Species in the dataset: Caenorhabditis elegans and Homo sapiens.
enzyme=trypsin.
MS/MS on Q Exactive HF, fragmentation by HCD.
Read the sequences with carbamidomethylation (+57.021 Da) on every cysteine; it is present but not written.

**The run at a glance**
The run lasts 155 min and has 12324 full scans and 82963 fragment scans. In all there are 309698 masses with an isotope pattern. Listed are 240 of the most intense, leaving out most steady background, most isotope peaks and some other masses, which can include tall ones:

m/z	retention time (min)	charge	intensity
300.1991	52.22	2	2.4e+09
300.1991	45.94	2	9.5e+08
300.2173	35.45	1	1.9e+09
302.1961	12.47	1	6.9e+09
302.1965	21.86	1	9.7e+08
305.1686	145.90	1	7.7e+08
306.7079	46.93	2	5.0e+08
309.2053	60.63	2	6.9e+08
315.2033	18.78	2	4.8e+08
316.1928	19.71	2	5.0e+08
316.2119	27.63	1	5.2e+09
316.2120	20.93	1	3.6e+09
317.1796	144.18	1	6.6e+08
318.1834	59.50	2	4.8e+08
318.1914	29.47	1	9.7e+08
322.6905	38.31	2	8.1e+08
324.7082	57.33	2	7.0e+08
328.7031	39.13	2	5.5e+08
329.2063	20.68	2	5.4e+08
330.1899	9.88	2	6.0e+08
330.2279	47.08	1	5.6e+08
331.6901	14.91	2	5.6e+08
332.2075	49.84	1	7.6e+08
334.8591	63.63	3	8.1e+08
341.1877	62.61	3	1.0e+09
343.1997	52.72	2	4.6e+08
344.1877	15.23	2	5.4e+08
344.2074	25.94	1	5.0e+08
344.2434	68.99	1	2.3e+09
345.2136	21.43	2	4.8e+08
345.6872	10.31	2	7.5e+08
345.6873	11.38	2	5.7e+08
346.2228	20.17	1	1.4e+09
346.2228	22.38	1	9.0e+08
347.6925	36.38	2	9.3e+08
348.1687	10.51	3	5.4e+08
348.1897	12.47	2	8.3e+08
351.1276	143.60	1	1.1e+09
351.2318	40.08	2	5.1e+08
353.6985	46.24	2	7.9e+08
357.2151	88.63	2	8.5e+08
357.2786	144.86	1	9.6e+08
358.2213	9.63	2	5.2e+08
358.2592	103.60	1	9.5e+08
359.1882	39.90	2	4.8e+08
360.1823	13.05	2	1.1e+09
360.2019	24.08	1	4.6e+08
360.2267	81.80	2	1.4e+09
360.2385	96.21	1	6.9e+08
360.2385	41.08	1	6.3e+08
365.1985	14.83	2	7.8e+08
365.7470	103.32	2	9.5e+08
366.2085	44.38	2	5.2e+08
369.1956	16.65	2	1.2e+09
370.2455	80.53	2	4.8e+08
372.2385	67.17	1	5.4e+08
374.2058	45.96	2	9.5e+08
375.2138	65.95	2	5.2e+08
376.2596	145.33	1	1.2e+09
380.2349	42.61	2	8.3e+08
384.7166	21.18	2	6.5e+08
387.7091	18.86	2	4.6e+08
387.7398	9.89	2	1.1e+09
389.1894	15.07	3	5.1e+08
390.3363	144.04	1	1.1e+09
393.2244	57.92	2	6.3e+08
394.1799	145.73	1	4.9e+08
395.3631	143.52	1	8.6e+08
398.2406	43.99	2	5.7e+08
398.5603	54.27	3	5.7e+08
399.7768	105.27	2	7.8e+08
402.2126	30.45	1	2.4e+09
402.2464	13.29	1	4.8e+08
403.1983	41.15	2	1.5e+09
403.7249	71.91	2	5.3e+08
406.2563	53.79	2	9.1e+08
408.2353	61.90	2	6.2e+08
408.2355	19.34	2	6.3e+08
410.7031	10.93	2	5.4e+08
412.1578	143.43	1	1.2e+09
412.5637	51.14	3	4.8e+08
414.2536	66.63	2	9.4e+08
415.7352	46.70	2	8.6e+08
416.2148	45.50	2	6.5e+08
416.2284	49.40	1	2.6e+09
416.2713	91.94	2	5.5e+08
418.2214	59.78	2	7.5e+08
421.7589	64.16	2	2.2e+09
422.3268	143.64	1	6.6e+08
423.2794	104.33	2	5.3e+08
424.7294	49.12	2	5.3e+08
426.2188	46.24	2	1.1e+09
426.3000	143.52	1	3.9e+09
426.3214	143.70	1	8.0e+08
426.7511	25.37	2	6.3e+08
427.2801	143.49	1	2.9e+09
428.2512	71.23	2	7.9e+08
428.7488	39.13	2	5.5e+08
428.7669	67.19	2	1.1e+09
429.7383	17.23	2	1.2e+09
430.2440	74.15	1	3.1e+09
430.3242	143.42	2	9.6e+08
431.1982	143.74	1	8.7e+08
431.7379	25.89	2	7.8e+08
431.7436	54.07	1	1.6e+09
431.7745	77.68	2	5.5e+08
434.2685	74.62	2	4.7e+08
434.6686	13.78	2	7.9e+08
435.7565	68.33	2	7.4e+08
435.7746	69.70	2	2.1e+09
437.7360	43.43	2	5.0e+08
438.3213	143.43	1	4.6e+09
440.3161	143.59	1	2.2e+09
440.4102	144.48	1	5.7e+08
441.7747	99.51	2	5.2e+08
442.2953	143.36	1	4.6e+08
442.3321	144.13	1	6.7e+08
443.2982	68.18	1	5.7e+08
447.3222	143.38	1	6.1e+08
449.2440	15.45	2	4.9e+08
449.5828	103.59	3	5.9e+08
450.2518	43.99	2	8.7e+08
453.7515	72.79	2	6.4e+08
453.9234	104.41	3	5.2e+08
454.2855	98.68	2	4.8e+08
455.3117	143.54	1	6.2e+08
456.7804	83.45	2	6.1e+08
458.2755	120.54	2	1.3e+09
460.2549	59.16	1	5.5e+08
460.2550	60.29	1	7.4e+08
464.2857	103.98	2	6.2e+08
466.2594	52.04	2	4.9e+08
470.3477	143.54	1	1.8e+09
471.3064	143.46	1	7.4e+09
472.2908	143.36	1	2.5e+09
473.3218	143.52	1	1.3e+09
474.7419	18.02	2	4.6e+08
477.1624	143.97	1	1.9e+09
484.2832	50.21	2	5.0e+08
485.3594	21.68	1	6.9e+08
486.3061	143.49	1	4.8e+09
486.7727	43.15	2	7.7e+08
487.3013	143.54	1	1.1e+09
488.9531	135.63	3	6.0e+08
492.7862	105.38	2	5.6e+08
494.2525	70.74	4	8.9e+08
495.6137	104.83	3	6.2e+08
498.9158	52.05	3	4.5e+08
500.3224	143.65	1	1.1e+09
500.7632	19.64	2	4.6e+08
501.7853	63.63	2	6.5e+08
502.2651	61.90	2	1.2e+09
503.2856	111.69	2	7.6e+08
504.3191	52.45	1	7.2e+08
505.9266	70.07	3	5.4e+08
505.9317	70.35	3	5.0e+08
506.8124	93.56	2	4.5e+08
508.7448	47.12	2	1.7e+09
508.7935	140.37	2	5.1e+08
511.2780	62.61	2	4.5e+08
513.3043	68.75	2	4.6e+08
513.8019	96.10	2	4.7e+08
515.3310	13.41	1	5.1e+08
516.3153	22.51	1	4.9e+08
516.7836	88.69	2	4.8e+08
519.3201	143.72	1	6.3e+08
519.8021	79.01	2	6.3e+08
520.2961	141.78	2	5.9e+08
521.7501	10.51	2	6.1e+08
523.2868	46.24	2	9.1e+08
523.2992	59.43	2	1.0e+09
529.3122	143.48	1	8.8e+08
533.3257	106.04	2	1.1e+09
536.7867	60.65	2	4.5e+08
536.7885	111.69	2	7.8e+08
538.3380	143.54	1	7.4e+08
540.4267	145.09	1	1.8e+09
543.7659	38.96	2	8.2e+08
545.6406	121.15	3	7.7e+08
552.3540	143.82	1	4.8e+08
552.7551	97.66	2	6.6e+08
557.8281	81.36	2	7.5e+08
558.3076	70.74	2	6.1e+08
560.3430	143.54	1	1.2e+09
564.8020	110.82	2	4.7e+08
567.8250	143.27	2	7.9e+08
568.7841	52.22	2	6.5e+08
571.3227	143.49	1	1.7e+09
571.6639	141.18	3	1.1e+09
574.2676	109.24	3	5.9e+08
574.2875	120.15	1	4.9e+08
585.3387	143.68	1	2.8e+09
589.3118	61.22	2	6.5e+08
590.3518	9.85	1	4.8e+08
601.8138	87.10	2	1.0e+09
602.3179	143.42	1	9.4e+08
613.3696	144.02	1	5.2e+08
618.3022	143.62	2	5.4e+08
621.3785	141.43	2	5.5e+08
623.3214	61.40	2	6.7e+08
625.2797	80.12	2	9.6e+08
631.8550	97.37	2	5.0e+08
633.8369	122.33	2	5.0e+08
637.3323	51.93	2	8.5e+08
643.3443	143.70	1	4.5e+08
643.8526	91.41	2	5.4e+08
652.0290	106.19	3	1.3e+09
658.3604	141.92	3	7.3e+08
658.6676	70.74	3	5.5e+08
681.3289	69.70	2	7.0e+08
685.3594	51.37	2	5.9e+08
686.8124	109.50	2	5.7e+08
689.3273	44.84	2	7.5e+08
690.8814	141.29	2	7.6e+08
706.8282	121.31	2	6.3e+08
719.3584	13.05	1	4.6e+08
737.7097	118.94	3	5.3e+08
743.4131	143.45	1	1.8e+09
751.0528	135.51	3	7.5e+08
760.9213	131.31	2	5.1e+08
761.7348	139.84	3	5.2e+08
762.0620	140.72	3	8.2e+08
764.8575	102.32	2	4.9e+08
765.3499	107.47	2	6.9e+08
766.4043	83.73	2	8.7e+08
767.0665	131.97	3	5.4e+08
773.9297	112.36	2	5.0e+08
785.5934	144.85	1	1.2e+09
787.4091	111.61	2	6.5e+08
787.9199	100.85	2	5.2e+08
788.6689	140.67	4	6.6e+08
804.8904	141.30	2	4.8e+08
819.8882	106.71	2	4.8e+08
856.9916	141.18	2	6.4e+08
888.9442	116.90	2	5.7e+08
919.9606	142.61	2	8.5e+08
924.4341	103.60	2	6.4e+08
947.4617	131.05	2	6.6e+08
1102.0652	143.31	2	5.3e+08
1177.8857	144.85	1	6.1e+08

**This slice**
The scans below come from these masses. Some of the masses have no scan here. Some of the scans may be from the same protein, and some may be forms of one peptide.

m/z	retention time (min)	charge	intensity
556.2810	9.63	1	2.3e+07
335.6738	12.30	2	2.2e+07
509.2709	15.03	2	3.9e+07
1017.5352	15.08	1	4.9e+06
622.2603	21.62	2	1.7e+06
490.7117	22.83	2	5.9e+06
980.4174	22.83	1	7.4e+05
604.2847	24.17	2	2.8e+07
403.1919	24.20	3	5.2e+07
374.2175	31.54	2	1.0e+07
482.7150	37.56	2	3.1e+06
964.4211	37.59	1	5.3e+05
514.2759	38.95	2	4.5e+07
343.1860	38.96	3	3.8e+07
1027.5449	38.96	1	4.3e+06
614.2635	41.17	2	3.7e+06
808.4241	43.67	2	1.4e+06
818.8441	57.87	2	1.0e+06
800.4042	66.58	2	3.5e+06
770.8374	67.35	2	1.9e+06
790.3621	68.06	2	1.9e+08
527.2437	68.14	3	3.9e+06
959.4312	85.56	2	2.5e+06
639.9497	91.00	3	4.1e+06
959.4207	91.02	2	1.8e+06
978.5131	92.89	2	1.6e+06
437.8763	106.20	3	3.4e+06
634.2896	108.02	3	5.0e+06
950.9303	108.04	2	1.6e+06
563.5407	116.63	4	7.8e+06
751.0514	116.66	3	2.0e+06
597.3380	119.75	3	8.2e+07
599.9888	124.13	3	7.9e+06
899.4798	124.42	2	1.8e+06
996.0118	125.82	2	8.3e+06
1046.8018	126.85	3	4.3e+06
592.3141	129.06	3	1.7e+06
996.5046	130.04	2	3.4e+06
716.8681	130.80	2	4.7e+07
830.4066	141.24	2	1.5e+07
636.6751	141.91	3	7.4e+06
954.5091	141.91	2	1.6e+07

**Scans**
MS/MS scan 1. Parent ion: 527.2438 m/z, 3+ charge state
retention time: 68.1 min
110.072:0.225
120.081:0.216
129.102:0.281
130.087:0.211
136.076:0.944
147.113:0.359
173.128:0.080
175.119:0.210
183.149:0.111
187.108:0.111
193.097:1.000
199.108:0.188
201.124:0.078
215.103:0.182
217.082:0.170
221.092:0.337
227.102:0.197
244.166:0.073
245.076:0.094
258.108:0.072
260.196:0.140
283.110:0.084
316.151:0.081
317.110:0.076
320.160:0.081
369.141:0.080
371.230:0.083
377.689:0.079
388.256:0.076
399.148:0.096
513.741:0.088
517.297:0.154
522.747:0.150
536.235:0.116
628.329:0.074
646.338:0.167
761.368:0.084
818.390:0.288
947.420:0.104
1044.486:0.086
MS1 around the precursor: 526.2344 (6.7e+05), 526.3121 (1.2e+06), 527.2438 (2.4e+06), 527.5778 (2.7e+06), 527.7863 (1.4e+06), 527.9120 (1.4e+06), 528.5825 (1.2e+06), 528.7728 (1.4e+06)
Potential peptides:
1) GYVDTPEGDEEQLK	firm, 99%
Identified fragments: y1 147.11; y2 260.20; y3 388.26; y4 517.30; y5 646.34; y6 761.37; y7 818.39; y9 1044.49; y9^2 522.75; b2 221.09; b3 320.16; b5 536.24; y1-H2O 129.10; y1-NH3 130.09; y3-NH3 371.23; y5-H2O 628.33; y9-H2O^2 513.74; a2 193.10; internal VD-CO 187.11; internal TP 199.11; internal VD 215.10; internal DT 217.08; internal PE 227.10; internal DE 245.08; internal EQ 258.11; internal VDT 316.15; Imm-Y 136.08

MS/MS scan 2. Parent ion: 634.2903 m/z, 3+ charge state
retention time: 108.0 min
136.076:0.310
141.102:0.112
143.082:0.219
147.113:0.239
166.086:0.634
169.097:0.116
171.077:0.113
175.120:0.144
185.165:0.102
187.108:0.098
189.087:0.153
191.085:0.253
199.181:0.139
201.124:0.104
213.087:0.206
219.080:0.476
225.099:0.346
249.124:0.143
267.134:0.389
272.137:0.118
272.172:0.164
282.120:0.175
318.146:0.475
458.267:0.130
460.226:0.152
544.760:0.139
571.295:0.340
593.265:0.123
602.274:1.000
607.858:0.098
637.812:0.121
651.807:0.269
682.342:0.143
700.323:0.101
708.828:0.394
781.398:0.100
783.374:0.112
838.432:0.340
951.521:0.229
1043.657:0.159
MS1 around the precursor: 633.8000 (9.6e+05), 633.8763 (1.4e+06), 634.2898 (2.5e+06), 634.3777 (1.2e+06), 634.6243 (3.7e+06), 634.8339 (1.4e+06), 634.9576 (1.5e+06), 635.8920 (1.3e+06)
Potential peptides:
1) RDNGKPDFSADVNMSTF	firm, 99%
Identified fragments: y1 166.09; y2 267.13; b2 272.14; b5 571.30; b7 783.37; b10^2 544.76; b11^2 602.27; b12^2 651.81; b13^2 708.83; y2-H2O 249.12; b11-H2O^2 593.27; b13-NH3^2 700.32; internal ST-H2O 171.08; internal ST 189.09; internal MS-CO 191.09; internal PD 213.09; internal MS 219.08

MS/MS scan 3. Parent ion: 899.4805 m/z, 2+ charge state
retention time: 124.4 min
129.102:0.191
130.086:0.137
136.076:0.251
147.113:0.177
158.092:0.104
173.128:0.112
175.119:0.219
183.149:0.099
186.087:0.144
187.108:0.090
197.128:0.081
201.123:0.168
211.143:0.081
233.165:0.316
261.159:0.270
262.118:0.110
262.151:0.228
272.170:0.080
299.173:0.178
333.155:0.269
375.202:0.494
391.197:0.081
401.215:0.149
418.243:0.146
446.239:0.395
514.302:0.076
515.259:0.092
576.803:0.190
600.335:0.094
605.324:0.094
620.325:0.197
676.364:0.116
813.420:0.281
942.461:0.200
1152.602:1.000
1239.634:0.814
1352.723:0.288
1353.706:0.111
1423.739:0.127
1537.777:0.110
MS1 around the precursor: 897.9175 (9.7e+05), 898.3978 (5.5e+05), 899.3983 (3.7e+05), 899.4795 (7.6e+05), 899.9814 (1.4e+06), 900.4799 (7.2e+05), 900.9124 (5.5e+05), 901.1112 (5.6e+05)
Potential peptides:
1) IFNALSPIEHATIESR	firm, 99%
Identified fragments: y1 175.12; y2 262.15; y3 391.20; y5 605.32; y6 676.36; y7 813.42; y8 942.46; y10 1152.60; y10^2 576.80; y11 1239.63; y11^2 620.33; y12 1352.72; y13 1423.74; y14 1537.78; b2 261.16; b3 375.20; b4 446.24; y1-NH3 158.09; a2 233.17; a4 418.24; internal LS-CO 173.13; internal PI-CO 183.15; internal NA 186.09; internal LS 201.12; internal PI 211.14; internal FN 262.12; internal NAL 299.17; internal FNA 333.16

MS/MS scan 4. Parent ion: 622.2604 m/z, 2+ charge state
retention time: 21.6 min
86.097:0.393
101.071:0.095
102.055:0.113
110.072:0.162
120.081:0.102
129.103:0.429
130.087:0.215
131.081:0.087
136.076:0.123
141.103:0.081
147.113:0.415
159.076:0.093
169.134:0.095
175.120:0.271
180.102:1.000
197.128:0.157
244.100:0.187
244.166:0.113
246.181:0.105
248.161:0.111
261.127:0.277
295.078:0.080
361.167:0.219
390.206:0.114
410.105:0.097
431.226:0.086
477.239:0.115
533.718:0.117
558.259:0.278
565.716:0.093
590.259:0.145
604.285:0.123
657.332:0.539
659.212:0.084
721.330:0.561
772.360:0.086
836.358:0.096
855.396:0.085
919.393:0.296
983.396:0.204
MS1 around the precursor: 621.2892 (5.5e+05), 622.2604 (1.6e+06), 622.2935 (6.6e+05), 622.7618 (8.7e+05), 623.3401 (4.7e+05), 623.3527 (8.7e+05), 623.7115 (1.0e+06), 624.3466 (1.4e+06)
Potential peptides:
1) LMM[+31.9898]DPM[+15.9949]SGASR	fair, 75%
2) LM[+31.9898]MDPM[+15.9949]SGASR	speculative, 10%
Identified fragments (top candidate): y1 175.12; y4 390.21; y5 477.24; y7 721.33; y7^2 361.17; y8 836.36; y10^2 565.72; y7-CH4SO 657.33; y8-CH4SO 772.36; y10-CH4SO^2 533.72; prec-CH4SO^2 590.26; internal MM[+31.9898]D 410.11; Imm-L/I 86.10

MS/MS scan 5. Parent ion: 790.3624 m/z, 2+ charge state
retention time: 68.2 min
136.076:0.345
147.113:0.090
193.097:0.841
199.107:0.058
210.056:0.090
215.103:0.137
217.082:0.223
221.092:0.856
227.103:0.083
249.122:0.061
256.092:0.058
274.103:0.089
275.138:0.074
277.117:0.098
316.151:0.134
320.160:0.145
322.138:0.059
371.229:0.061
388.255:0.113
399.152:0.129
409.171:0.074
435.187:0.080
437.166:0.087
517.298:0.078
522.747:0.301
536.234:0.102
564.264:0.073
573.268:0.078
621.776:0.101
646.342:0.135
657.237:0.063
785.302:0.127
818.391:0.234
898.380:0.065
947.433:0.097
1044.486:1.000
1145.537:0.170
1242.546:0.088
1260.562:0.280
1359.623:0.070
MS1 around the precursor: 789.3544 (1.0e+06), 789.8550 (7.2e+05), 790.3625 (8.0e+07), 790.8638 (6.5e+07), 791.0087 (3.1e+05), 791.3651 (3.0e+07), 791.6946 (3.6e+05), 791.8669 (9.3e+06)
The same neutral mass as scan 1, in a different charge state and at about the same time. Shared peaks include scan 1's b5, y1, y3, y4, y5, y7, y9 and y9^2.
Potential peptides:
1) GYVDTPEGDEEQLK	firm, 99%
Identified fragments: y1 147.11; y3 388.26; y4 517.30; y5 646.34; y7 818.39; y8 947.43; y9 1044.49; y9^2 522.75; y10 1145.54; y10^2 573.27; y11 1260.56; y12 1359.62; b2 221.09; b3 320.16; b4 435.19; b5 536.23; y3-NH3 371.23; y10-H2O^2 564.26; y11-H2O 1242.55; y11-H2O^2 621.78; a2 193.10; internal TP 199.11; internal VD 215.10; internal DT 217.08; internal PE 227.10; internal VDT 316.15; internal PEGD 399.15; internal PEGDEE 657.24; Imm-Y 136.08

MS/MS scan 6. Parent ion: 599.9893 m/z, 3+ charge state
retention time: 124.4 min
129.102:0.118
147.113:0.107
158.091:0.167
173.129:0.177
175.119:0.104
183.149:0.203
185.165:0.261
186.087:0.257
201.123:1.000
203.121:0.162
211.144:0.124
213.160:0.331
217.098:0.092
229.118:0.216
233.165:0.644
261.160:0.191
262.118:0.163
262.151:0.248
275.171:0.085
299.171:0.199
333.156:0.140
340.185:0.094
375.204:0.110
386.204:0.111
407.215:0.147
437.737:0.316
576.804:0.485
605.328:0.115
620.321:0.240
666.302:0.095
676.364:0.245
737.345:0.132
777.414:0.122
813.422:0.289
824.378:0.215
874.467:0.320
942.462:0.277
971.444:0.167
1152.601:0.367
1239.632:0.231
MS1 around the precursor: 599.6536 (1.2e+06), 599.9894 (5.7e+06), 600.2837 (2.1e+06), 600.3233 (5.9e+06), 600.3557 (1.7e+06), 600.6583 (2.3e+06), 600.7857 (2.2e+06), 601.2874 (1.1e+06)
The same neutral mass as scan 3, in a different charge state and at about the same time. The peaks in common include scan 3's y5, y6, y7, y8, y10, y10^2, y11 and y11^2.
Potential peptides:
1) IFNALSPIEHATIESR	firm, 99%
Identified fragments: y1 175.12; y2 262.15; y5 605.33; y6 676.36; y7 813.42; y7^2 407.22; y8 942.46; y10 1152.60; y10^2 576.80; y11 1239.63; y11^2 620.32; b2 261.16; b3 375.20; y1-NH3 158.09; a2 233.17; internal LS-CO 173.13; internal PI-CO 183.15; internal NA 186.09; internal LS 201.12; internal PI 211.14; internal FN 262.12; internal NAL 299.17; internal FNA 333.16; internal PIE 340.19; internal NALS 386.20

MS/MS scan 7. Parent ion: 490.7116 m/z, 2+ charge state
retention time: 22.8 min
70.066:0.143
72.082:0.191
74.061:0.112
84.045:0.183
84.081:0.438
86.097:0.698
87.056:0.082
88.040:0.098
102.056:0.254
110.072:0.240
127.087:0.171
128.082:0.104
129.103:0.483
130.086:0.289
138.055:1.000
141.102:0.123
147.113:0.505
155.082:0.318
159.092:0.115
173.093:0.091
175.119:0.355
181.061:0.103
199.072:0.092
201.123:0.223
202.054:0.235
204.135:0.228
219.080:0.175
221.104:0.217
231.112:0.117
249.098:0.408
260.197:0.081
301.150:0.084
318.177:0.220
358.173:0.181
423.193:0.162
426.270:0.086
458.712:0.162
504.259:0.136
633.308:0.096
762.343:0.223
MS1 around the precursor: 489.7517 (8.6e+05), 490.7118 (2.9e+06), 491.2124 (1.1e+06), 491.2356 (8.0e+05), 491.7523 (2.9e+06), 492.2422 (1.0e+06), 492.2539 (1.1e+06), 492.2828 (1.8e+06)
Potential peptides:
1) AM[+15.9949]EEWNGK	firm, 99%
Identified fragments: y1 147.11; y2 204.14; y3 318.18; y4 504.26; y6 762.34; b2 219.08; y1-H2O 129.10; y1-NH3 130.09; y3-NH3 301.15; b2-CH4SO 155.08; prec-CH4SO^2 458.71; Imm-E-H2O 84.05; Imm-K-NH3 84.08; Imm-N 87.06; Imm-E 102.06; Imm-W 159.09

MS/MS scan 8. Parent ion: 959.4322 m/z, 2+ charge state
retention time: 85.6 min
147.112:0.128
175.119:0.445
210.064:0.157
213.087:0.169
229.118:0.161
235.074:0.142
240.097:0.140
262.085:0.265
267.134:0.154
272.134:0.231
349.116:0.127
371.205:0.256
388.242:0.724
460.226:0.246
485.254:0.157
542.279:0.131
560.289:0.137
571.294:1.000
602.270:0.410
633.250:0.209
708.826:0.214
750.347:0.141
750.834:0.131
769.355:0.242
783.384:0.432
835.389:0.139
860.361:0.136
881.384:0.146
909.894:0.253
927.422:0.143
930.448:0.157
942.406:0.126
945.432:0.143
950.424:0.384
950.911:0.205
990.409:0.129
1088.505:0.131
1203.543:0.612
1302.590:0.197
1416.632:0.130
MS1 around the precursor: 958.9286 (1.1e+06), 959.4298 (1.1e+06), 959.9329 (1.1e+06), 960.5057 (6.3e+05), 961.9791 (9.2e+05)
Potential peptides:
1) RDNGKPDFSADVNM[+15.9949]STF selected as M+1	firm, 99%
Identified fragments: y2 267.13; b2 272.13; b5 571.29; b7 783.38; b8 930.45; b10 1088.51; b11 1203.54; b11^2 602.27; b12 1302.59; b13 1416.63; b13^2 708.83; prec-NH3^2 950.42; internal PD 213.09; internal M[+15.9949]S 235.07; internal NM[+15.9949] 262.09; internal NM[+15.9949]S 349.12; internal PDFSAD 633.25

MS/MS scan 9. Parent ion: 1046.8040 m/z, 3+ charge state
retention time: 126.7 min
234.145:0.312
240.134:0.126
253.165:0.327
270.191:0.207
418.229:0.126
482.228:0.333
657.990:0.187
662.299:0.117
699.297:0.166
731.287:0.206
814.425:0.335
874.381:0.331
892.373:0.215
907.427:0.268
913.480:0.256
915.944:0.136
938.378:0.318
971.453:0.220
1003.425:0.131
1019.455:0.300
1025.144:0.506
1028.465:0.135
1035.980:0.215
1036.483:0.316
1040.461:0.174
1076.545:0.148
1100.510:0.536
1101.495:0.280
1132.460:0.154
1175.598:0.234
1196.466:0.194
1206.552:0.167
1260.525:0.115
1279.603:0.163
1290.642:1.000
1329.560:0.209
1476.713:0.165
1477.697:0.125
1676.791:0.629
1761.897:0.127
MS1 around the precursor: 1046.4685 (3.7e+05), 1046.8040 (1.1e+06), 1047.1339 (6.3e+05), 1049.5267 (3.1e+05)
Potential peptides:
1) IRPFNADVYVDWAEHQEEPDEDTM[+15.9949]SK selected as M+1	firm, 98%
Identified fragments: y2 234.15; y4 482.23; y8 938.38; y10 1196.47; y12^2 731.29; b2 270.19; b7 814.43; b8 913.48; b9 1076.55; b10 1175.60; b11 1290.64; b12 1476.71; b14 1676.79; b15^2 907.43; b16^2 971.45; b17^2 1035.98; b18^2 1100.51; b20^2 1206.55; y4-CH4SO 418.23; y6-CH4SO 662.30; y10-CH4SO 1132.46; b2-NH3 253.17; prec-H2O^3 1040.46; b17^2 M+1 1036.48

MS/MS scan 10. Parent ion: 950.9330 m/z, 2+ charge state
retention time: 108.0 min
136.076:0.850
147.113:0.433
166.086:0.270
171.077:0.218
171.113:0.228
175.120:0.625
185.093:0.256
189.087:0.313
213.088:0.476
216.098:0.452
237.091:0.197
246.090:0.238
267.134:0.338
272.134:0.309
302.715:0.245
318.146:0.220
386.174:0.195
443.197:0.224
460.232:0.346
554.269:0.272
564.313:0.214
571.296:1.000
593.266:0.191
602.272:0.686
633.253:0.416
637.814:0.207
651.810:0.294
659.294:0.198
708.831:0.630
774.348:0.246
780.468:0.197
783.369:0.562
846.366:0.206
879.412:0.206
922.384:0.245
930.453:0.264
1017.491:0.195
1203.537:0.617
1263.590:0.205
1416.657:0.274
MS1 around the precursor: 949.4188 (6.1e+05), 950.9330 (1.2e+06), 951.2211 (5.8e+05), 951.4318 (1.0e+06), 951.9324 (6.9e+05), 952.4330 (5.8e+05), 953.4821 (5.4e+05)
The same neutral mass as scan 2, at another charge and at about the same time. Shared peaks include that scan's b2, b5, b7, b11^2, b12^2, b13^2, y1 and y2.
Potential peptides:
1) RDNGKPDFSADVNMSTF	firm, 99%
Identified fragments: y1 166.09; y2 267.13; b2 272.13; b3 386.17; b4 443.20; b5 571.30; b7 783.37; b8 930.45; b9 1017.49; b11 1203.54; b11^2 602.27; b12^2 651.81; b13 1416.66; b13^2 708.83; b14^2 774.35; b5-NH3 554.27; b11-H2O^2 593.27; internal ST-H2O 171.08; internal PD-CO 185.09; internal ST 189.09; internal PD 213.09; internal NM 246.09; internal PDFSAD 633.25

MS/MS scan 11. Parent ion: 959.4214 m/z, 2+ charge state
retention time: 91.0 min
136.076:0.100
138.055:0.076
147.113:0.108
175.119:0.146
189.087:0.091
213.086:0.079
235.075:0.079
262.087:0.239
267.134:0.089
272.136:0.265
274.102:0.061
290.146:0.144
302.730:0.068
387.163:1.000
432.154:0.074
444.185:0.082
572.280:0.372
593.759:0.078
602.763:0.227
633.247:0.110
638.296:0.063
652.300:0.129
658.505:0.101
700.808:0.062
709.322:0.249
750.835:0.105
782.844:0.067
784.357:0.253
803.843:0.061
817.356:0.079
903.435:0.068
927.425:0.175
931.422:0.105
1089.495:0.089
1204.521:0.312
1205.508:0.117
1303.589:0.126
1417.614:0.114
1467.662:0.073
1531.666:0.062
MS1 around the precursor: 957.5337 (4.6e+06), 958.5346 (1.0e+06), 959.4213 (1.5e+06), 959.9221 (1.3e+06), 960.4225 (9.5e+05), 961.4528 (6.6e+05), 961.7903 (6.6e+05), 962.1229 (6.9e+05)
Compared with scan 10, this peptide measures about 16.98 Da heavier. The peaks in common include that scan's b2 and y2. Shifted by that mass, divided by the ion's charge: scan 10's b14^2 to 782.84.
Potential peptides:
1) RDN[+0.9840]GKPDFSADVNM[+15.9949]STF	firm, 99%
Identified fragments: y2 267.13; y14 1531.67; b2 272.14; b3 387.16; b4 444.19; b5 572.28; b7 784.36; b8 931.42; b10 1089.50; b11 1204.52; b11^2 602.76; b12 1303.59; b12^2 652.30; b13^2 709.32; b14^2 782.84; b11-H2O^2 593.76; b13-NH3^2 700.81; b15-H2O^2 817.36; a8 903.44; internal ST 189.09; internal PD 213.09; internal M[+15.9949]S 235.08; internal NM[+15.9949] 262.09; internal SAD 274.10; internal PDFSAD 633.25

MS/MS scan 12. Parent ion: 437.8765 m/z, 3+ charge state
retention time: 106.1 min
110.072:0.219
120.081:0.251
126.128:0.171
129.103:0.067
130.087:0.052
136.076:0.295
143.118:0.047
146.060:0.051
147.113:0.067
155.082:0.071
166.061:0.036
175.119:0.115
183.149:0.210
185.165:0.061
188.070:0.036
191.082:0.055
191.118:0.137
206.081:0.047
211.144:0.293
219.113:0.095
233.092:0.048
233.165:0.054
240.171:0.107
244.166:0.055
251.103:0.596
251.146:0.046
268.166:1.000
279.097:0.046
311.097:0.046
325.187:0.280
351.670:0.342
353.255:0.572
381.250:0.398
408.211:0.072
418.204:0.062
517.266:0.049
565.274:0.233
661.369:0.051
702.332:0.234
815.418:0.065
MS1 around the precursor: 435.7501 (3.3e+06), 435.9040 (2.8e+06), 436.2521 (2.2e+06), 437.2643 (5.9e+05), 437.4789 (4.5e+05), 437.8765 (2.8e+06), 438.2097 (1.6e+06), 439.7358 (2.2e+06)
Potential peptides:
1) DYAFIHFNER	firm, 99%
Identified fragments: y1 175.12; y3 418.20; y4 565.27; y5 702.33; y5^2 351.67; y6 815.42; y6^2 408.21; y8^2 517.27; b2 279.10; a2 251.10; Imm-H 110.07; Imm-F 120.08; Imm-Y 136.08

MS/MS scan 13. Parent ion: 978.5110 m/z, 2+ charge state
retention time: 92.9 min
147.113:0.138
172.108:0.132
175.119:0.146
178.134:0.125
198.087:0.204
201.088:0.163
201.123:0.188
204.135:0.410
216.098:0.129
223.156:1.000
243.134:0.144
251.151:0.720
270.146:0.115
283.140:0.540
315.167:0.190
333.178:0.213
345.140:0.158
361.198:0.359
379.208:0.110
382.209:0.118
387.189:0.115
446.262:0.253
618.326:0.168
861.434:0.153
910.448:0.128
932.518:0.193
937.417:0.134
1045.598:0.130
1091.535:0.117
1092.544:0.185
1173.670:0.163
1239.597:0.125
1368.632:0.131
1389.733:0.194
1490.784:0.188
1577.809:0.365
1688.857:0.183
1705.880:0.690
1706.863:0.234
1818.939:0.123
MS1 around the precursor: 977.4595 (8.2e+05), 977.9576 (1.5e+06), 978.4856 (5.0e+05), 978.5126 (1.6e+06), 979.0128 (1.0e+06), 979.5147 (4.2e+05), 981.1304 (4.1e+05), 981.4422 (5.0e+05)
Potential peptides:
1) HIQSTSEQLSTQLQSLR	firm, 99%
Identified fragments: y1 175.12; y8 932.52; y9 1045.60; y10 1173.67; y12 1389.73; y13 1490.78; y14 1577.81; y15 1705.88; y16 1818.94; b2 251.15; b3 379.21; y15-NH3 1688.86; b3-H2O 361.20; a2 223.16; internal QS-H2O 198.09; internal LS 201.12; internal QS 216.10; internal SEQ 345.14

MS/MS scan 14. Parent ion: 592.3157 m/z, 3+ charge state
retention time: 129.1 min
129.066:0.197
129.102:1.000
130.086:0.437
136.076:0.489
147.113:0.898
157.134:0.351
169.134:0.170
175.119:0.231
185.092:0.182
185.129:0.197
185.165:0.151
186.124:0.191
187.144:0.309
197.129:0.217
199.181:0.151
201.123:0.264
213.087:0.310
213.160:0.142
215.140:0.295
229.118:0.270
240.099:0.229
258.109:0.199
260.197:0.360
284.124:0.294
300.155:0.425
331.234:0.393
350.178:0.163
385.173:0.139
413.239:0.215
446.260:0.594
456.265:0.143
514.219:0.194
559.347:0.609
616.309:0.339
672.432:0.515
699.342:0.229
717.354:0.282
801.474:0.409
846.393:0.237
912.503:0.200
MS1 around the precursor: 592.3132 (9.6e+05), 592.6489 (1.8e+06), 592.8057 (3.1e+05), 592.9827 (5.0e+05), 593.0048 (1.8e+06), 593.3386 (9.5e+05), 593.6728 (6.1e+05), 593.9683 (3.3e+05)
Potential peptides:
1) FGKPDATEQEIIDALK	firm, 99%
Identified fragments: y1 147.11; y2 260.20; y3 331.23; y4 446.26; y5 559.35; y6 672.43; y7 801.47; b6 616.31; b7 717.35; b8 846.39; y1-H2O 129.10; y1-NH3 130.09; y8-NH3 912.50; y8-H2O^2 456.27; b7-H2O 699.34; b7-H2O^2 350.18; internal AL-CO 157.13; internal PD-CO 185.09; internal AL 185.13; internal GK 186.12; internal ID-CO 201.12; internal PD 213.09; internal ID 229.12; internal EQ-H2O 240.10; internal EQ 258.11; internal PDA 284.12; internal IDA 300.16; internal PDAT 385.17; internal IIDA 413.24; internal PDATE 514.22

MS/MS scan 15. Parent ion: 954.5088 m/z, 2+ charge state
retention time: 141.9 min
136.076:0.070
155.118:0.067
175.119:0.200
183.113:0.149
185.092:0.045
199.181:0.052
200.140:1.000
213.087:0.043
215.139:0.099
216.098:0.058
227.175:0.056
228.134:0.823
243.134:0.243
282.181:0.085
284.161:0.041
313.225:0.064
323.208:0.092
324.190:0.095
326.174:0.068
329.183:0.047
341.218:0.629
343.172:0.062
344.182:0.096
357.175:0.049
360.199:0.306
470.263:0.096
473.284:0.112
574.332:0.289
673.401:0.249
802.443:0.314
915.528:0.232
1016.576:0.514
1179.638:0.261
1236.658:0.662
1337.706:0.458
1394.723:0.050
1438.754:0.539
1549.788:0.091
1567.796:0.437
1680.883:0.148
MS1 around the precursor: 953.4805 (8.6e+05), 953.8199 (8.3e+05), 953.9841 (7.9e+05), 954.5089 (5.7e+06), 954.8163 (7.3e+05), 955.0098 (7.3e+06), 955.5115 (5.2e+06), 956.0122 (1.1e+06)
Potential peptides:
1) NLLETTGYTIEVTIGQR	firm, 99%
Identified fragments: y1 175.12; y3 360.20; y4 473.28; y5 574.33; y6 673.40; y7 802.44; y8 915.53; y9 1016.58; y10 1179.64; y11 1236.66; y12 1337.71; y13 1438.75; y14 1567.80; y15 1680.88; b2 228.13; b3 341.22; b4 470.26; y3-NH3 343.17; y14-H2O 1549.79; b3-H2O 323.21; b3-NH3 324.19; a2 200.14; a3 313.23; internal LL-CO 199.18; internal TI 215.14; internal LL 227.18; internal LE 243.13; internal LET 344.18; Imm-Y 136.08

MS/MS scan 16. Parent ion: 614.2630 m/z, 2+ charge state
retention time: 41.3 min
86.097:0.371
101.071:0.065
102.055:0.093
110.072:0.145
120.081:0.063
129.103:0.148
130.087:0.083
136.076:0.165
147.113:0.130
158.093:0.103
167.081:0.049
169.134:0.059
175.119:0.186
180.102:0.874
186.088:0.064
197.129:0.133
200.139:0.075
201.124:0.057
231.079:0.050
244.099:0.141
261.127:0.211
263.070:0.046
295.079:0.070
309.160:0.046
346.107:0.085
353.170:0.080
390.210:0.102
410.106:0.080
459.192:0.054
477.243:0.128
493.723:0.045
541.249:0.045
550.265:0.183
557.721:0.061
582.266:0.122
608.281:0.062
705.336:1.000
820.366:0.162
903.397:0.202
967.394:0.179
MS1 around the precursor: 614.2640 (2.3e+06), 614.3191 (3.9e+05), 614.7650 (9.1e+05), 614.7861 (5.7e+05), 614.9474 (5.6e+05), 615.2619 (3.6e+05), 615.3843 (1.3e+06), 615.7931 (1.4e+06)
Potential peptides:
1) LM[+15.9949]M[+15.9949]DPMSGASR	firm, 99%
Identified fragments: y1 175.12; y4 390.21; y5 477.24; y6 608.28; y7 705.34; y7^2 353.17; y8 820.37; y9 967.39; y10^2 557.72; b2 261.13; y1-NH3 158.09; y9-CH4SO 903.40; b2-CH4SO 197.13; b4-CH4SO 459.19; prec-CH4SO^2 582.27; internal M[+15.9949]D 263.07; internal M[+15.9949]M[+15.9949] 295.08; internal M[+15.9949]M[+15.9949]D 410.11; Imm-L/I 86.10

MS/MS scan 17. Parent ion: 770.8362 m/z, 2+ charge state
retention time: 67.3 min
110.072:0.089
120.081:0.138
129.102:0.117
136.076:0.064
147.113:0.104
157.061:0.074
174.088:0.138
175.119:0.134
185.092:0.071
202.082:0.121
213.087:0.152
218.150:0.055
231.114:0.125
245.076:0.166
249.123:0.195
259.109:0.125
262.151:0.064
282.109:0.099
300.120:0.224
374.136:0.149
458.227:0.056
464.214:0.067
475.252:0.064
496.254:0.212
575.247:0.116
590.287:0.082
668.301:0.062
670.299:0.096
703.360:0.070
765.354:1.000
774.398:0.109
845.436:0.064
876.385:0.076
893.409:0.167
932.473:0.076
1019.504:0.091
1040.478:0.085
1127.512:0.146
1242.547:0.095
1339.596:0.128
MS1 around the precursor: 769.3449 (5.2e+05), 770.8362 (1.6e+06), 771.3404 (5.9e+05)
Potential peptides:
1) NSPDSFQPGDYASR	firm, 99%
Identified fragments: y1 175.12; y2 262.15; y4 496.25; y6 668.30; y7 765.35; y8 893.41; y9 1040.48; y10 1127.51; y11 1242.55; y12 1339.60; y12^2 670.30; b2 202.08; y8-NH3 876.39; b3-NH3 282.11; a2 174.09; internal SP 185.09; internal PD 213.09; internal SPD 300.12; internal PDSFQ 575.25; Imm-F 120.08; Imm-Y 136.08
Likely interfering peptide: EFDESSAALDQEAK (2+), giving y1 147.11; y2 218.15; y4 475.25; y6 703.36; y7 774.40; y8 845.44; y9 932.47; y10 1019.50

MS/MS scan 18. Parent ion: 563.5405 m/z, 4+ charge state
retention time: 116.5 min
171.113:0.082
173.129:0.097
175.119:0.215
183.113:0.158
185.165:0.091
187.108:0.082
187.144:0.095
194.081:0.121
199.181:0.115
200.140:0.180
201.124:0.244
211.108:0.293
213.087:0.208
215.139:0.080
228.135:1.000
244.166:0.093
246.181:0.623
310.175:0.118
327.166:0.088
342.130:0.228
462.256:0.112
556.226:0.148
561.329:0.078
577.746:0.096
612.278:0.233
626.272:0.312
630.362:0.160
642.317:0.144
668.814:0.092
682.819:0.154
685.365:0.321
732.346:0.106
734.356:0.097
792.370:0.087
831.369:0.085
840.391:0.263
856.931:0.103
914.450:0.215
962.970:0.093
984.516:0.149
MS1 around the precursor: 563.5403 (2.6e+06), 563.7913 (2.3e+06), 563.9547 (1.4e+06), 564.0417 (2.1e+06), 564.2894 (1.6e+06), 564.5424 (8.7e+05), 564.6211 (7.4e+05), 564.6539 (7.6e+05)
Potential peptides:
1) VQVPDEVDWRDTHLVTDVK	good, 90%
Identified fragments: y2 246.18; y4 462.26; y5 561.33; y11^2 685.37; y14^2 856.93; y15^2 914.45; y16^2 962.97; y16^3 642.32; b2 228.14; b2-NH3 211.11; b3-NH3 310.18; a2 200.14; internal VT-CO 173.13; internal VT-H2O 183.11; internal VT 201.12; internal PD 213.09; internal PDE 342.13; internal PDEVD 556.23

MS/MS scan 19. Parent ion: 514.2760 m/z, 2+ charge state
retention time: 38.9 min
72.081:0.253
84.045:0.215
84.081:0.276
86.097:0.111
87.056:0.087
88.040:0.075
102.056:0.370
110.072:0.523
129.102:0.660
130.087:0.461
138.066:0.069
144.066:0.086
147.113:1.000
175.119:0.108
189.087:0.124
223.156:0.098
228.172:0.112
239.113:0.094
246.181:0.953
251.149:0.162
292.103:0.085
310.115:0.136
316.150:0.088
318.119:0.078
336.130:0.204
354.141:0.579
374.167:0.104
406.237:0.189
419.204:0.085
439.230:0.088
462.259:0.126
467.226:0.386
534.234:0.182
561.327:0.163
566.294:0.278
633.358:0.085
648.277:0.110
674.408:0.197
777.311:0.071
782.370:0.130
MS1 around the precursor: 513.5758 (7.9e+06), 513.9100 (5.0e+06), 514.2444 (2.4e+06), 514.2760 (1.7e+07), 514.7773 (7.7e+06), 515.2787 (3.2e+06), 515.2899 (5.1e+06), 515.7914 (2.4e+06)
Compared with scan 18, the neutral mass is about 1223.60 Da lighter. Recurring here: scan 18's y2, y4 and y5.
Potential peptides:
1) DTHLVTDVK	firm, 99%
Identified fragments: y1 147.11; y2 246.18; y4 462.26; y5 561.33; y6 674.41; y7^2 406.24; b3 354.14; b4 467.23; b5 566.29; b7 782.37; y1-H2O 129.10; y1-NH3 130.09; y2-H2O 228.17; b3-H2O 336.13; a1 88.04; a2 189.09; a4 439.23; internal HL-CO 223.16; internal TH 239.11; internal HL 251.15; internal VTD 316.15; Imm-V 72.08; Imm-K-NH3 84.08; Imm-L/I 86.10; Imm-H 110.07
Likely interfering peptide: RFDDNEESTNAIK (3+), giving b3 419.20; b4 534.23; y6 633.36; b5 648.28; b6 777.31

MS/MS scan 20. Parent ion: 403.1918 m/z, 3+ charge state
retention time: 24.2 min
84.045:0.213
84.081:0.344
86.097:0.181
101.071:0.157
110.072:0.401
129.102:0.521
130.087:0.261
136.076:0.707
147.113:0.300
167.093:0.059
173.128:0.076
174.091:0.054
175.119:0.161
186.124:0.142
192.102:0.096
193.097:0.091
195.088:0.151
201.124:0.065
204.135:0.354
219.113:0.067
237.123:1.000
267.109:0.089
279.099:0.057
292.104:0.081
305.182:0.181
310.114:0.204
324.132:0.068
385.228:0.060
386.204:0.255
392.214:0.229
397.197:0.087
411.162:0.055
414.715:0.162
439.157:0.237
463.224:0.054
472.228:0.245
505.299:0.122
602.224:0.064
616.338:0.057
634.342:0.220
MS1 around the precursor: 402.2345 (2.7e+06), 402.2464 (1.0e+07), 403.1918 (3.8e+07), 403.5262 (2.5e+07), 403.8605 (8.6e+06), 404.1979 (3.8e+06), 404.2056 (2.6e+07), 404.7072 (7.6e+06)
Potential peptides:
1) TYDGHEISTGK	firm, 99%
Identified fragments: y1 147.11; y2 204.14; y3 305.18; y4 392.21; y5 505.30; y6 634.34; y7^2 386.20; y8^2 414.72; y9^2 472.23; y1-H2O 129.10; y1-NH3 130.09; y2-H2O 186.12; y9-H2O^2 463.22; a2 237.12; internal GH-CO 167.09; internal IS-CO 173.13; internal GH 195.09; internal IS 201.12; internal HE 267.11; internal YD 279.10; internal DGH 310.11; internal GHE 324.13; internal DGHE 439.16; Imm-E-H2O 84.05; Imm-K-NH3 84.08; Imm-L/I 86.10; Imm-H 110.07; Imm-Y 136.08

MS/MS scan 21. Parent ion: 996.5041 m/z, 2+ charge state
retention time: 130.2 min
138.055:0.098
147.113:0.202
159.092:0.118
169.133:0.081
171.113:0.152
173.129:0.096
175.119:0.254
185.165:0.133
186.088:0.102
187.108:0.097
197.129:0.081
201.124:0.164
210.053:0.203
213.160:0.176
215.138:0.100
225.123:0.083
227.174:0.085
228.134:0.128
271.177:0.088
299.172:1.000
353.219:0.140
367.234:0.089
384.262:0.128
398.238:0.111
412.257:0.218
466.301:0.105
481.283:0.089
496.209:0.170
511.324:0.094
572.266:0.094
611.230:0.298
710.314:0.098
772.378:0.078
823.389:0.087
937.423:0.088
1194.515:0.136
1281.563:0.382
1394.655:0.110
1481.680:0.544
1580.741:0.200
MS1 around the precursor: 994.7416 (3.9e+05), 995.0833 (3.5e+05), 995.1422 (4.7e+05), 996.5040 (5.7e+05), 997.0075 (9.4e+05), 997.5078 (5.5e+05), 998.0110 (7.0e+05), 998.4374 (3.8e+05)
Potential peptides: no peptide assigned

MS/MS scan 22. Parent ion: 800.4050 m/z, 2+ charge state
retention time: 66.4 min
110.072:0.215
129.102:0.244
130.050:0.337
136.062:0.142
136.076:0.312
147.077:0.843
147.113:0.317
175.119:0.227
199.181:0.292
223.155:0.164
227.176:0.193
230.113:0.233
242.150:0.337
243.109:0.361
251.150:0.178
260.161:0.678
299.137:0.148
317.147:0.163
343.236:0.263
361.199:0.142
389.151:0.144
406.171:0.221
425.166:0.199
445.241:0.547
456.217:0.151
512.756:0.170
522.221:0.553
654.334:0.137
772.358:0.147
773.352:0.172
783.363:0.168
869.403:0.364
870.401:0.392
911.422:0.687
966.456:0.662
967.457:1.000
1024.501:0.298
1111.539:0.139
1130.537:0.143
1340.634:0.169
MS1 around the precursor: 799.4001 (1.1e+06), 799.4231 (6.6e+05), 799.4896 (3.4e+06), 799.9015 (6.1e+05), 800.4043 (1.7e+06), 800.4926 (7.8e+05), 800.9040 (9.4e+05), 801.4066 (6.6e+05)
Potential peptides:
1) HIQSTSEQLSTQLQ	firm, 99%
Identified fragments: y1 147.08; y2 260.16; b2 251.15; b7 783.36; b8 911.42; b8^2 456.22; b9 1024.50; b9^2 512.76; b10 1111.54; b12 1340.63; y1-NH3 130.05; y2-H2O 242.15; b3-H2O 361.20; a2 223.16; internal QST-H2O 299.14; internal QST 317.15; Imm-H 110.07

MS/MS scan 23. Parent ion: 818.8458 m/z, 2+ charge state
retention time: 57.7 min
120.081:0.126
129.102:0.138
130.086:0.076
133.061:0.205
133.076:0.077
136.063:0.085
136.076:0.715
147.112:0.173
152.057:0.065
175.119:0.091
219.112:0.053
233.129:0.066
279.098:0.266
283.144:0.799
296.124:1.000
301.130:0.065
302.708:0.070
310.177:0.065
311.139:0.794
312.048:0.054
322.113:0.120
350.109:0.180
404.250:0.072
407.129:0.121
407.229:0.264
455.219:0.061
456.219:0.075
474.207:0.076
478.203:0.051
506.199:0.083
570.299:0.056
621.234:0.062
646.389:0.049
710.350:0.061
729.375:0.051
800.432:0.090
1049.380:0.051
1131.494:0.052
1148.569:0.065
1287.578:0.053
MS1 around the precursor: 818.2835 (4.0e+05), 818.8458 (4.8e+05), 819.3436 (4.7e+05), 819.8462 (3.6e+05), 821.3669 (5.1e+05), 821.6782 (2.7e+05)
Potential peptides:
1) DN[-17.0265]HGVDTEESYPYK	fair, 70%
2) none of these	speculative, 30%
Identified fragments: y1 147.11; y2 310.18; y3 407.23; y4 570.30; y9 1131.49; y11 1287.58; b3 350.11; b4 407.13; b5 506.20; b6 621.23; y1-H2O 129.10; y1-NH3 130.09; b10-H2O 1049.38; a3 322.11; a5 478.20; Imm-Y 136.08

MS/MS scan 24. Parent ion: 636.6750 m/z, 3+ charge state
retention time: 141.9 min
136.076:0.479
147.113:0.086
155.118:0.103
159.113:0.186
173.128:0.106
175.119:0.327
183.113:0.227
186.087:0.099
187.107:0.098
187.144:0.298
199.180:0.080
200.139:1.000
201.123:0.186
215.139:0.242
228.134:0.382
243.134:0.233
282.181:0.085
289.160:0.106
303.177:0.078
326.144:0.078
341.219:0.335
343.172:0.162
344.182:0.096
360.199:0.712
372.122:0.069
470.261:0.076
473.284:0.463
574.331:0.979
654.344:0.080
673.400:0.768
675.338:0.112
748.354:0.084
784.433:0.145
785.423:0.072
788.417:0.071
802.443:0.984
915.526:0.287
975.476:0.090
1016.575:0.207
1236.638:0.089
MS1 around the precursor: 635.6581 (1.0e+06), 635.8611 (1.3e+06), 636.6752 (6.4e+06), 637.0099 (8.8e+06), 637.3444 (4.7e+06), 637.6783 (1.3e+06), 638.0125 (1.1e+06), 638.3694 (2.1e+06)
Same neutral mass as scan 15, in a different charge state and at about the same time. The peaks in common include that scan's y1, y3, y4, y5, y6, y7, y8 and y9.
Potential peptides:
1) NLLETTGYTIEVTIGQR	firm, 99%
Identified fragments: y1 175.12; y2 303.18; y3 360.20; y4 473.28; y5 574.33; y6 673.40; y7 802.44; y8 915.53; y9 1016.58; b2 228.13; b3 341.22; b4 470.26; y3-NH3 343.17; y7-H2O 784.43; y7-NH3 785.42; b6-H2O 654.34; b9-H2O 975.48; a2 200.14; internal VT-CO 173.13; internal VT-H2O 183.11; internal GQ 186.09; internal TI-CO 187.14; internal VT 201.12; internal TI 215.14; internal LE 243.13; internal LET 344.18; Imm-Y 136.08

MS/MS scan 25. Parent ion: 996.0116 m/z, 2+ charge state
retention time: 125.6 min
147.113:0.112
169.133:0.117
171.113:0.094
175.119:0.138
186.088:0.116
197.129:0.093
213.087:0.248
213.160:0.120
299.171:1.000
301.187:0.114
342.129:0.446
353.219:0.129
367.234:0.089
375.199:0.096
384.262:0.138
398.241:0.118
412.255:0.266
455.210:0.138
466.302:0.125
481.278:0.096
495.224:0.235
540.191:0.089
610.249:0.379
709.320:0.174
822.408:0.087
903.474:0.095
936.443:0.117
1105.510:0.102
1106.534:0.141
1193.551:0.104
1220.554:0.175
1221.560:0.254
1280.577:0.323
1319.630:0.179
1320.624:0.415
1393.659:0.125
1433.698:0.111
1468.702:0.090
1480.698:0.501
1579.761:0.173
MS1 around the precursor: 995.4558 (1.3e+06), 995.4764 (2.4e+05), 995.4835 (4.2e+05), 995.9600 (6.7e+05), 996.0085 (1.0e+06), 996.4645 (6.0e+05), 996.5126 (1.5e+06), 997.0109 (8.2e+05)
Potential peptides:
1) LGQLVSLSEQNLVDCSTK	firm, 99%
Identified fragments: y1 147.11; y4 495.22; y5 610.25; y6 709.32; y7 822.41; y8 936.44; y10 1193.55; y11 1280.58; y12 1393.66; y13 1480.70; y14 1579.76; b2 171.11; b3 299.17; b4 412.26; a4 384.26; internal GQ 186.09; internal LV 213.16; internal GQLV 398.24

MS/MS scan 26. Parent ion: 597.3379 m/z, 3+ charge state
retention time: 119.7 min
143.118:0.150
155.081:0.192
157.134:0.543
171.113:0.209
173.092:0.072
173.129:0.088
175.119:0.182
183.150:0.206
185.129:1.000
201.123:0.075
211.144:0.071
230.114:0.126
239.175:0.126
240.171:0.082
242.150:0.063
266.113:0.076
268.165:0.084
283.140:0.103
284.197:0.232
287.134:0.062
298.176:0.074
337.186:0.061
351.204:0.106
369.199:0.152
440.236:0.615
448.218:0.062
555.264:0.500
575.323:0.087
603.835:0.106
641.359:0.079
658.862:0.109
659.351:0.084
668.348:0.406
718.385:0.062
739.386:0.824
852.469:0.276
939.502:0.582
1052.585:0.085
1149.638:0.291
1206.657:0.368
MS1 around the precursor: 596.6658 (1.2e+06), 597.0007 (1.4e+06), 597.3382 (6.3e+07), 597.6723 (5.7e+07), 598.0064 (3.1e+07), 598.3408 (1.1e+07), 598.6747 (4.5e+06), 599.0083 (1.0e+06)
Potential peptides:
1) IAVATQGPISIAIDAGHR	firm, 99%
Identified fragments: y1 175.12; y3 369.20; y4 440.24; y5 555.26; y6 668.35; y7 739.39; y8 852.47; y9 939.50; y10 1052.59; y11 1149.64; y11^2 575.32; y12 1206.66; y12^2 603.84; y14^2 718.39; b2 185.13; b3 284.20; b7 641.36; y13-H2O^2 658.86; y13-NH3^2 659.35; a2 157.13; internal AV-CO 143.12; internal GP 155.08; internal AV 171.11; internal AT 173.09; internal IS-CO 173.13; internal PI-CO 183.15; internal IS 201.12; internal PI 211.14; internal TQ 230.11; internal AVA 242.15; internal GPI 268.17; internal QGP 283.14; internal TQG 287.13; internal PIS 298.18

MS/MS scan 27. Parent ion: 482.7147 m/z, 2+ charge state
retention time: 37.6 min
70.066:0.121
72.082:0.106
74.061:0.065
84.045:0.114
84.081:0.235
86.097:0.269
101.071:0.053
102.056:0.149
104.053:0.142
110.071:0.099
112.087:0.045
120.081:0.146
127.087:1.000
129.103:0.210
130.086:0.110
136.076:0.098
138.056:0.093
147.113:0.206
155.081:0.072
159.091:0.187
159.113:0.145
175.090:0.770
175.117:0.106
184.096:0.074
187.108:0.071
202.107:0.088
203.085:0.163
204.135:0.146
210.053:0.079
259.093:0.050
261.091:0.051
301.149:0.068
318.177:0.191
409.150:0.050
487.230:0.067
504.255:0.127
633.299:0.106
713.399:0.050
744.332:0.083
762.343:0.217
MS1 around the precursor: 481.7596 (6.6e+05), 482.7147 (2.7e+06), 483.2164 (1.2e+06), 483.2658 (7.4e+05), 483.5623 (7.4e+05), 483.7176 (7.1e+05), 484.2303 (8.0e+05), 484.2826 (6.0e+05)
Against scan 7, the neutral mass is about 15.99 Da lighter. The peaks in common include scan 7's y1, y2, y3, y4 and y6. Moved by the same mass: that scan's b2 to 203.09.
Potential peptides:
1) AMEEWNGK	firm, 99%
Identified fragments: y1 147.11; y2 204.14; y3 318.18; y4 504.26; y5 633.30; y6 762.34; b2 203.09; y1-H2O 129.10; y1-NH3 130.09; y2-NH3 187.11; y3-NH3 301.15; y4-NH3 487.23; y6-H2O 744.33; a2 175.09; internal EE 259.09; internal ME 261.09; Imm-E-H2O 84.05; Imm-K-NH3 84.08; Imm-E 102.06; Imm-M 104.05; Imm-W 159.09

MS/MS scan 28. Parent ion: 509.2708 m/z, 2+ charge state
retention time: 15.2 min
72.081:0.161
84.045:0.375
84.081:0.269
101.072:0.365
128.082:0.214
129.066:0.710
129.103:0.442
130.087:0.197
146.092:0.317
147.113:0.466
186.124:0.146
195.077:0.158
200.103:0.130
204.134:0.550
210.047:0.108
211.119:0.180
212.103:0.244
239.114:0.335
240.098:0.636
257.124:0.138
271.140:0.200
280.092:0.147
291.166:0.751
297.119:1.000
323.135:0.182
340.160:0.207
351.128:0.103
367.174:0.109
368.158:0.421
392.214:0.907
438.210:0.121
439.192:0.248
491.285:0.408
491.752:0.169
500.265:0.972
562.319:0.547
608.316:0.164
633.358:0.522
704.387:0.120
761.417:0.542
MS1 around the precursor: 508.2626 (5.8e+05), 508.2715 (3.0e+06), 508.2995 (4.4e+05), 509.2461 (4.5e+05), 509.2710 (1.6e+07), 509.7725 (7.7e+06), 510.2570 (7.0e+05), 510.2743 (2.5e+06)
Potential peptides:
1) QQGAAAVTSGK	firm, 99%
Identified fragments: y1 147.11; y2 204.13; y3 291.17; y4 392.21; y5 491.29; y6 562.32; y7 633.36; y9 761.42; b2 257.12; y1-H2O 129.10; y1-NH3 130.09; y2-H2O 186.12; b2-H2O 239.11; b2-NH3 240.10; b3-NH3 297.12; b4-H2O 367.17; b4-NH3 368.16; b5-H2O 438.21; b5-NH3 439.19; b7-H2O 608.32; a1 101.07; prec-H2O^2 500.27; internal GA 129.07; internal GAA 200.10; internal GAAA 271.14; Imm-V 72.08; Imm-Q-NH3 84.05; Imm-K-NH3 84.08

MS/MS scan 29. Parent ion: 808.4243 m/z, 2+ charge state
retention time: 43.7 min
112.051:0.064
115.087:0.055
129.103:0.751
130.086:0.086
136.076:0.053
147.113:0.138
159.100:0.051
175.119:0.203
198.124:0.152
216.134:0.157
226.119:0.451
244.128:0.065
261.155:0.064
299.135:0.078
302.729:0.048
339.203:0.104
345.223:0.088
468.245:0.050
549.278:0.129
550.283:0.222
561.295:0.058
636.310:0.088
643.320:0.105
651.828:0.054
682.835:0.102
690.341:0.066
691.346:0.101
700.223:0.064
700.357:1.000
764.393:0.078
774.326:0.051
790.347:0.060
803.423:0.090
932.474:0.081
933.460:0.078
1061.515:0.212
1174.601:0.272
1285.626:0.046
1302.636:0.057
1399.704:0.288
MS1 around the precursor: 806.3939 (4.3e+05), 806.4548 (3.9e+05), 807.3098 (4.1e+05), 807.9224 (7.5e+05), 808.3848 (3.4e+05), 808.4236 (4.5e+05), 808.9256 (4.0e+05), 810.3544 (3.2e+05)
Potential peptides:
1) SKPQLEEIEREEK selected as M+1	firm, 99%
Identified fragments: y1 147.11; y4 561.30; y5 690.34; y6 803.42; y7 932.47; y8 1061.52; y9 1174.60; y10 1302.64; y10^2 651.83; y11 1399.70; y11^2 700.36; y12^2 764.39; b2 216.13; y1-H2O 129.10; y1-NH3 130.09; y10-NH3 1285.63; y10-NH3^2 643.32; y11-H2O^2 691.35; b2-H2O 198.12; internal PQ 226.12; internal PQL 339.20; internal PQLE 468.25

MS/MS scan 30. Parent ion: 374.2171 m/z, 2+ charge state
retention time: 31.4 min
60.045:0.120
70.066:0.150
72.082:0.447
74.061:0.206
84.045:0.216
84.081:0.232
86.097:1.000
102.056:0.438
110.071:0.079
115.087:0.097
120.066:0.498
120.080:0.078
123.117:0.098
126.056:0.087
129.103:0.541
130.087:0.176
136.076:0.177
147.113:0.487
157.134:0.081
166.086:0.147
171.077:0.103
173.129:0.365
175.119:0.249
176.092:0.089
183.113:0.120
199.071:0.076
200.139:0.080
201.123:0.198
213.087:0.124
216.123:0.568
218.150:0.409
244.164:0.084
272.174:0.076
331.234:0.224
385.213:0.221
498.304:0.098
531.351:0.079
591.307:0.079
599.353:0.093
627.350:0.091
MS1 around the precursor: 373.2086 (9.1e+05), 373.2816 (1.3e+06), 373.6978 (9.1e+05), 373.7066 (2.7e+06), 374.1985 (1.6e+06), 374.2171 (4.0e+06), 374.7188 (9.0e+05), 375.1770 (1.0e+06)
Potential peptides:
1) ESSLLAK	fair, 70%
2) ESSILAK	speculative, 5%
3) none of these	speculative, 25%
Identified fragments (top candidate): y1 147.11; y2 218.15; y3 331.23; y5 531.35; y1-H2O 129.10; y1-NH3 130.09; y2-H2O 200.14; y2-NH3 201.12; b2-H2O 199.07; a1 102.06; Imm-S 60.05; Imm-E-H2O 84.05; Imm-K-NH3 84.08; Imm-L/I 86.10

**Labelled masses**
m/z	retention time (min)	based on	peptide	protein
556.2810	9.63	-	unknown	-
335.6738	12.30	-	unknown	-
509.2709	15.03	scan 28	QQGAAAVTSGK	hrpr-1
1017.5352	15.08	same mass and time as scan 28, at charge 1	QQGAAAVTSGK	hrpr-1
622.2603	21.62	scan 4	LMM[+31.9898]DPM[+15.9949]SGASR (site uncertain)	hrpr-1
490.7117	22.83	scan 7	AM[+15.9949]EEWNGK	hrpr-1
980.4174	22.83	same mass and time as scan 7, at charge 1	AM[+15.9949]EEWNGK	hrpr-1
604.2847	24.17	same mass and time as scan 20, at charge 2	TYDGHEISTGK	hrpr-1
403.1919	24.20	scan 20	TYDGHEISTGK	hrpr-1
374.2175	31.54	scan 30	ESSLLAK (uncertain)	apa-2 (or a close relative), if the peptide is right
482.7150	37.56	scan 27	AMEEWNGK	hrpr-1
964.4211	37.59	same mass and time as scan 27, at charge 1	AMEEWNGK	hrpr-1
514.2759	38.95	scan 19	DTHLVTDVK	cpl-1
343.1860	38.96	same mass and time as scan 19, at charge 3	DTHLVTDVK	cpl-1
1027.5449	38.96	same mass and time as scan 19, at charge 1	DTHLVTDVK	cpl-1
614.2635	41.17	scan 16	LM[+15.9949]M[+15.9949]DPMSGASR	hrpr-1
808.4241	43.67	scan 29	SKPQLEEIEREEK selected as M+1	apa-2
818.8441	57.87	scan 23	DN[-17.0265]HGVDTEESYPYK (uncertain)	cpl-1, if the peptide is right
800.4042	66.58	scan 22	HIQSTSEQLSTQLQ	plin-1
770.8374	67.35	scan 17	NSPDSFQPGDYASR	apa-2
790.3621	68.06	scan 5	GYVDTPEGDEEQLK	cpl-1
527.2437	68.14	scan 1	GYVDTPEGDEEQLK	cpl-1
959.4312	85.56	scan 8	RDNGKPDFSADVNM[+15.9949]STF selected as M+1	hrpr-1
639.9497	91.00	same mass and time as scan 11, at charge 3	RDN[+0.9840]GKPDFSADVNM[+15.9949]STF	hrpr-1
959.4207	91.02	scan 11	RDN[+0.9840]GKPDFSADVNM[+15.9949]STF	hrpr-1
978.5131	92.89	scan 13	HIQSTSEQLSTQLQSLR	plin-1
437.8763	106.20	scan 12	DYAFIHFNER	hrpr-1
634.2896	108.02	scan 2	RDNGKPDFSADVNMSTF	hrpr-1
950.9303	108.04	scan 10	RDNGKPDFSADVNMSTF	hrpr-1
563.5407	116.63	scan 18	VQVPDEVDWRDTHLVTDVK	cpl-1
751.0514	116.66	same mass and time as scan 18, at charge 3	VQVPDEVDWRDTHLVTDVK	cpl-1
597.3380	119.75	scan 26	IAVATQGPISIAIDAGHR	cpl-1
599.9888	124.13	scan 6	IFNALSPIEHATIESR	apa-2
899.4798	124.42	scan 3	IFNALSPIEHATIESR	apa-2
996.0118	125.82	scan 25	LGQLVSLSEQNLVDCSTK	cpl-1
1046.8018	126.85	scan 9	IRPFNADVYVDWAEHQEEPDEDTM[+15.9949]SK selected as M+1	hrpr-1
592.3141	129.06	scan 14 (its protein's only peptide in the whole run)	FGKPDATEQEIIDALK	pgp-5 (rests on one peptide)
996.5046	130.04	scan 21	unknown	-
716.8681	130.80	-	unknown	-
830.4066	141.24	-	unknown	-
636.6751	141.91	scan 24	NLLETTGYTIEVTIGQR	hrpr-1
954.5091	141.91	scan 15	NLLETTGYTIEVTIGQR	hrpr-1

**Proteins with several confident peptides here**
- Scans 1, 5, 18, 19, 25 and 26: 5 peptides of Cathepsin L-like (cpl-1, O45734). These scans cover residues 118-136, 161-178 and 230-261 of its 337 residues. Scan 23 may belong here too.
- Scans 2, 4, 7, 8, 9, 10, 11, 12, 15, 16, 20, 24, 27 and 28: 8 peptides of RRM domain-containing protein (hrpr-1, Q9NLD1). These scans cover residues 141-151, 163-179, 231-241, 260-270, 350-375, 411-420, 426-433 and 595-611 of its 611 residues.
- Scans 3, 6, 17 and 29: 3 peptides of AP-2 complex subunit alpha (apa-2, Q22601). These scans cover residues 177-190, 618-630 and 840-855 of its 925 residues. Scan 30 may belong here too.
- Scans 13 and 22: 2 peptides of Perilipin-1 homolog (plin-1, A8WHP8). These scans cover residues 307-323 of its 418 residues.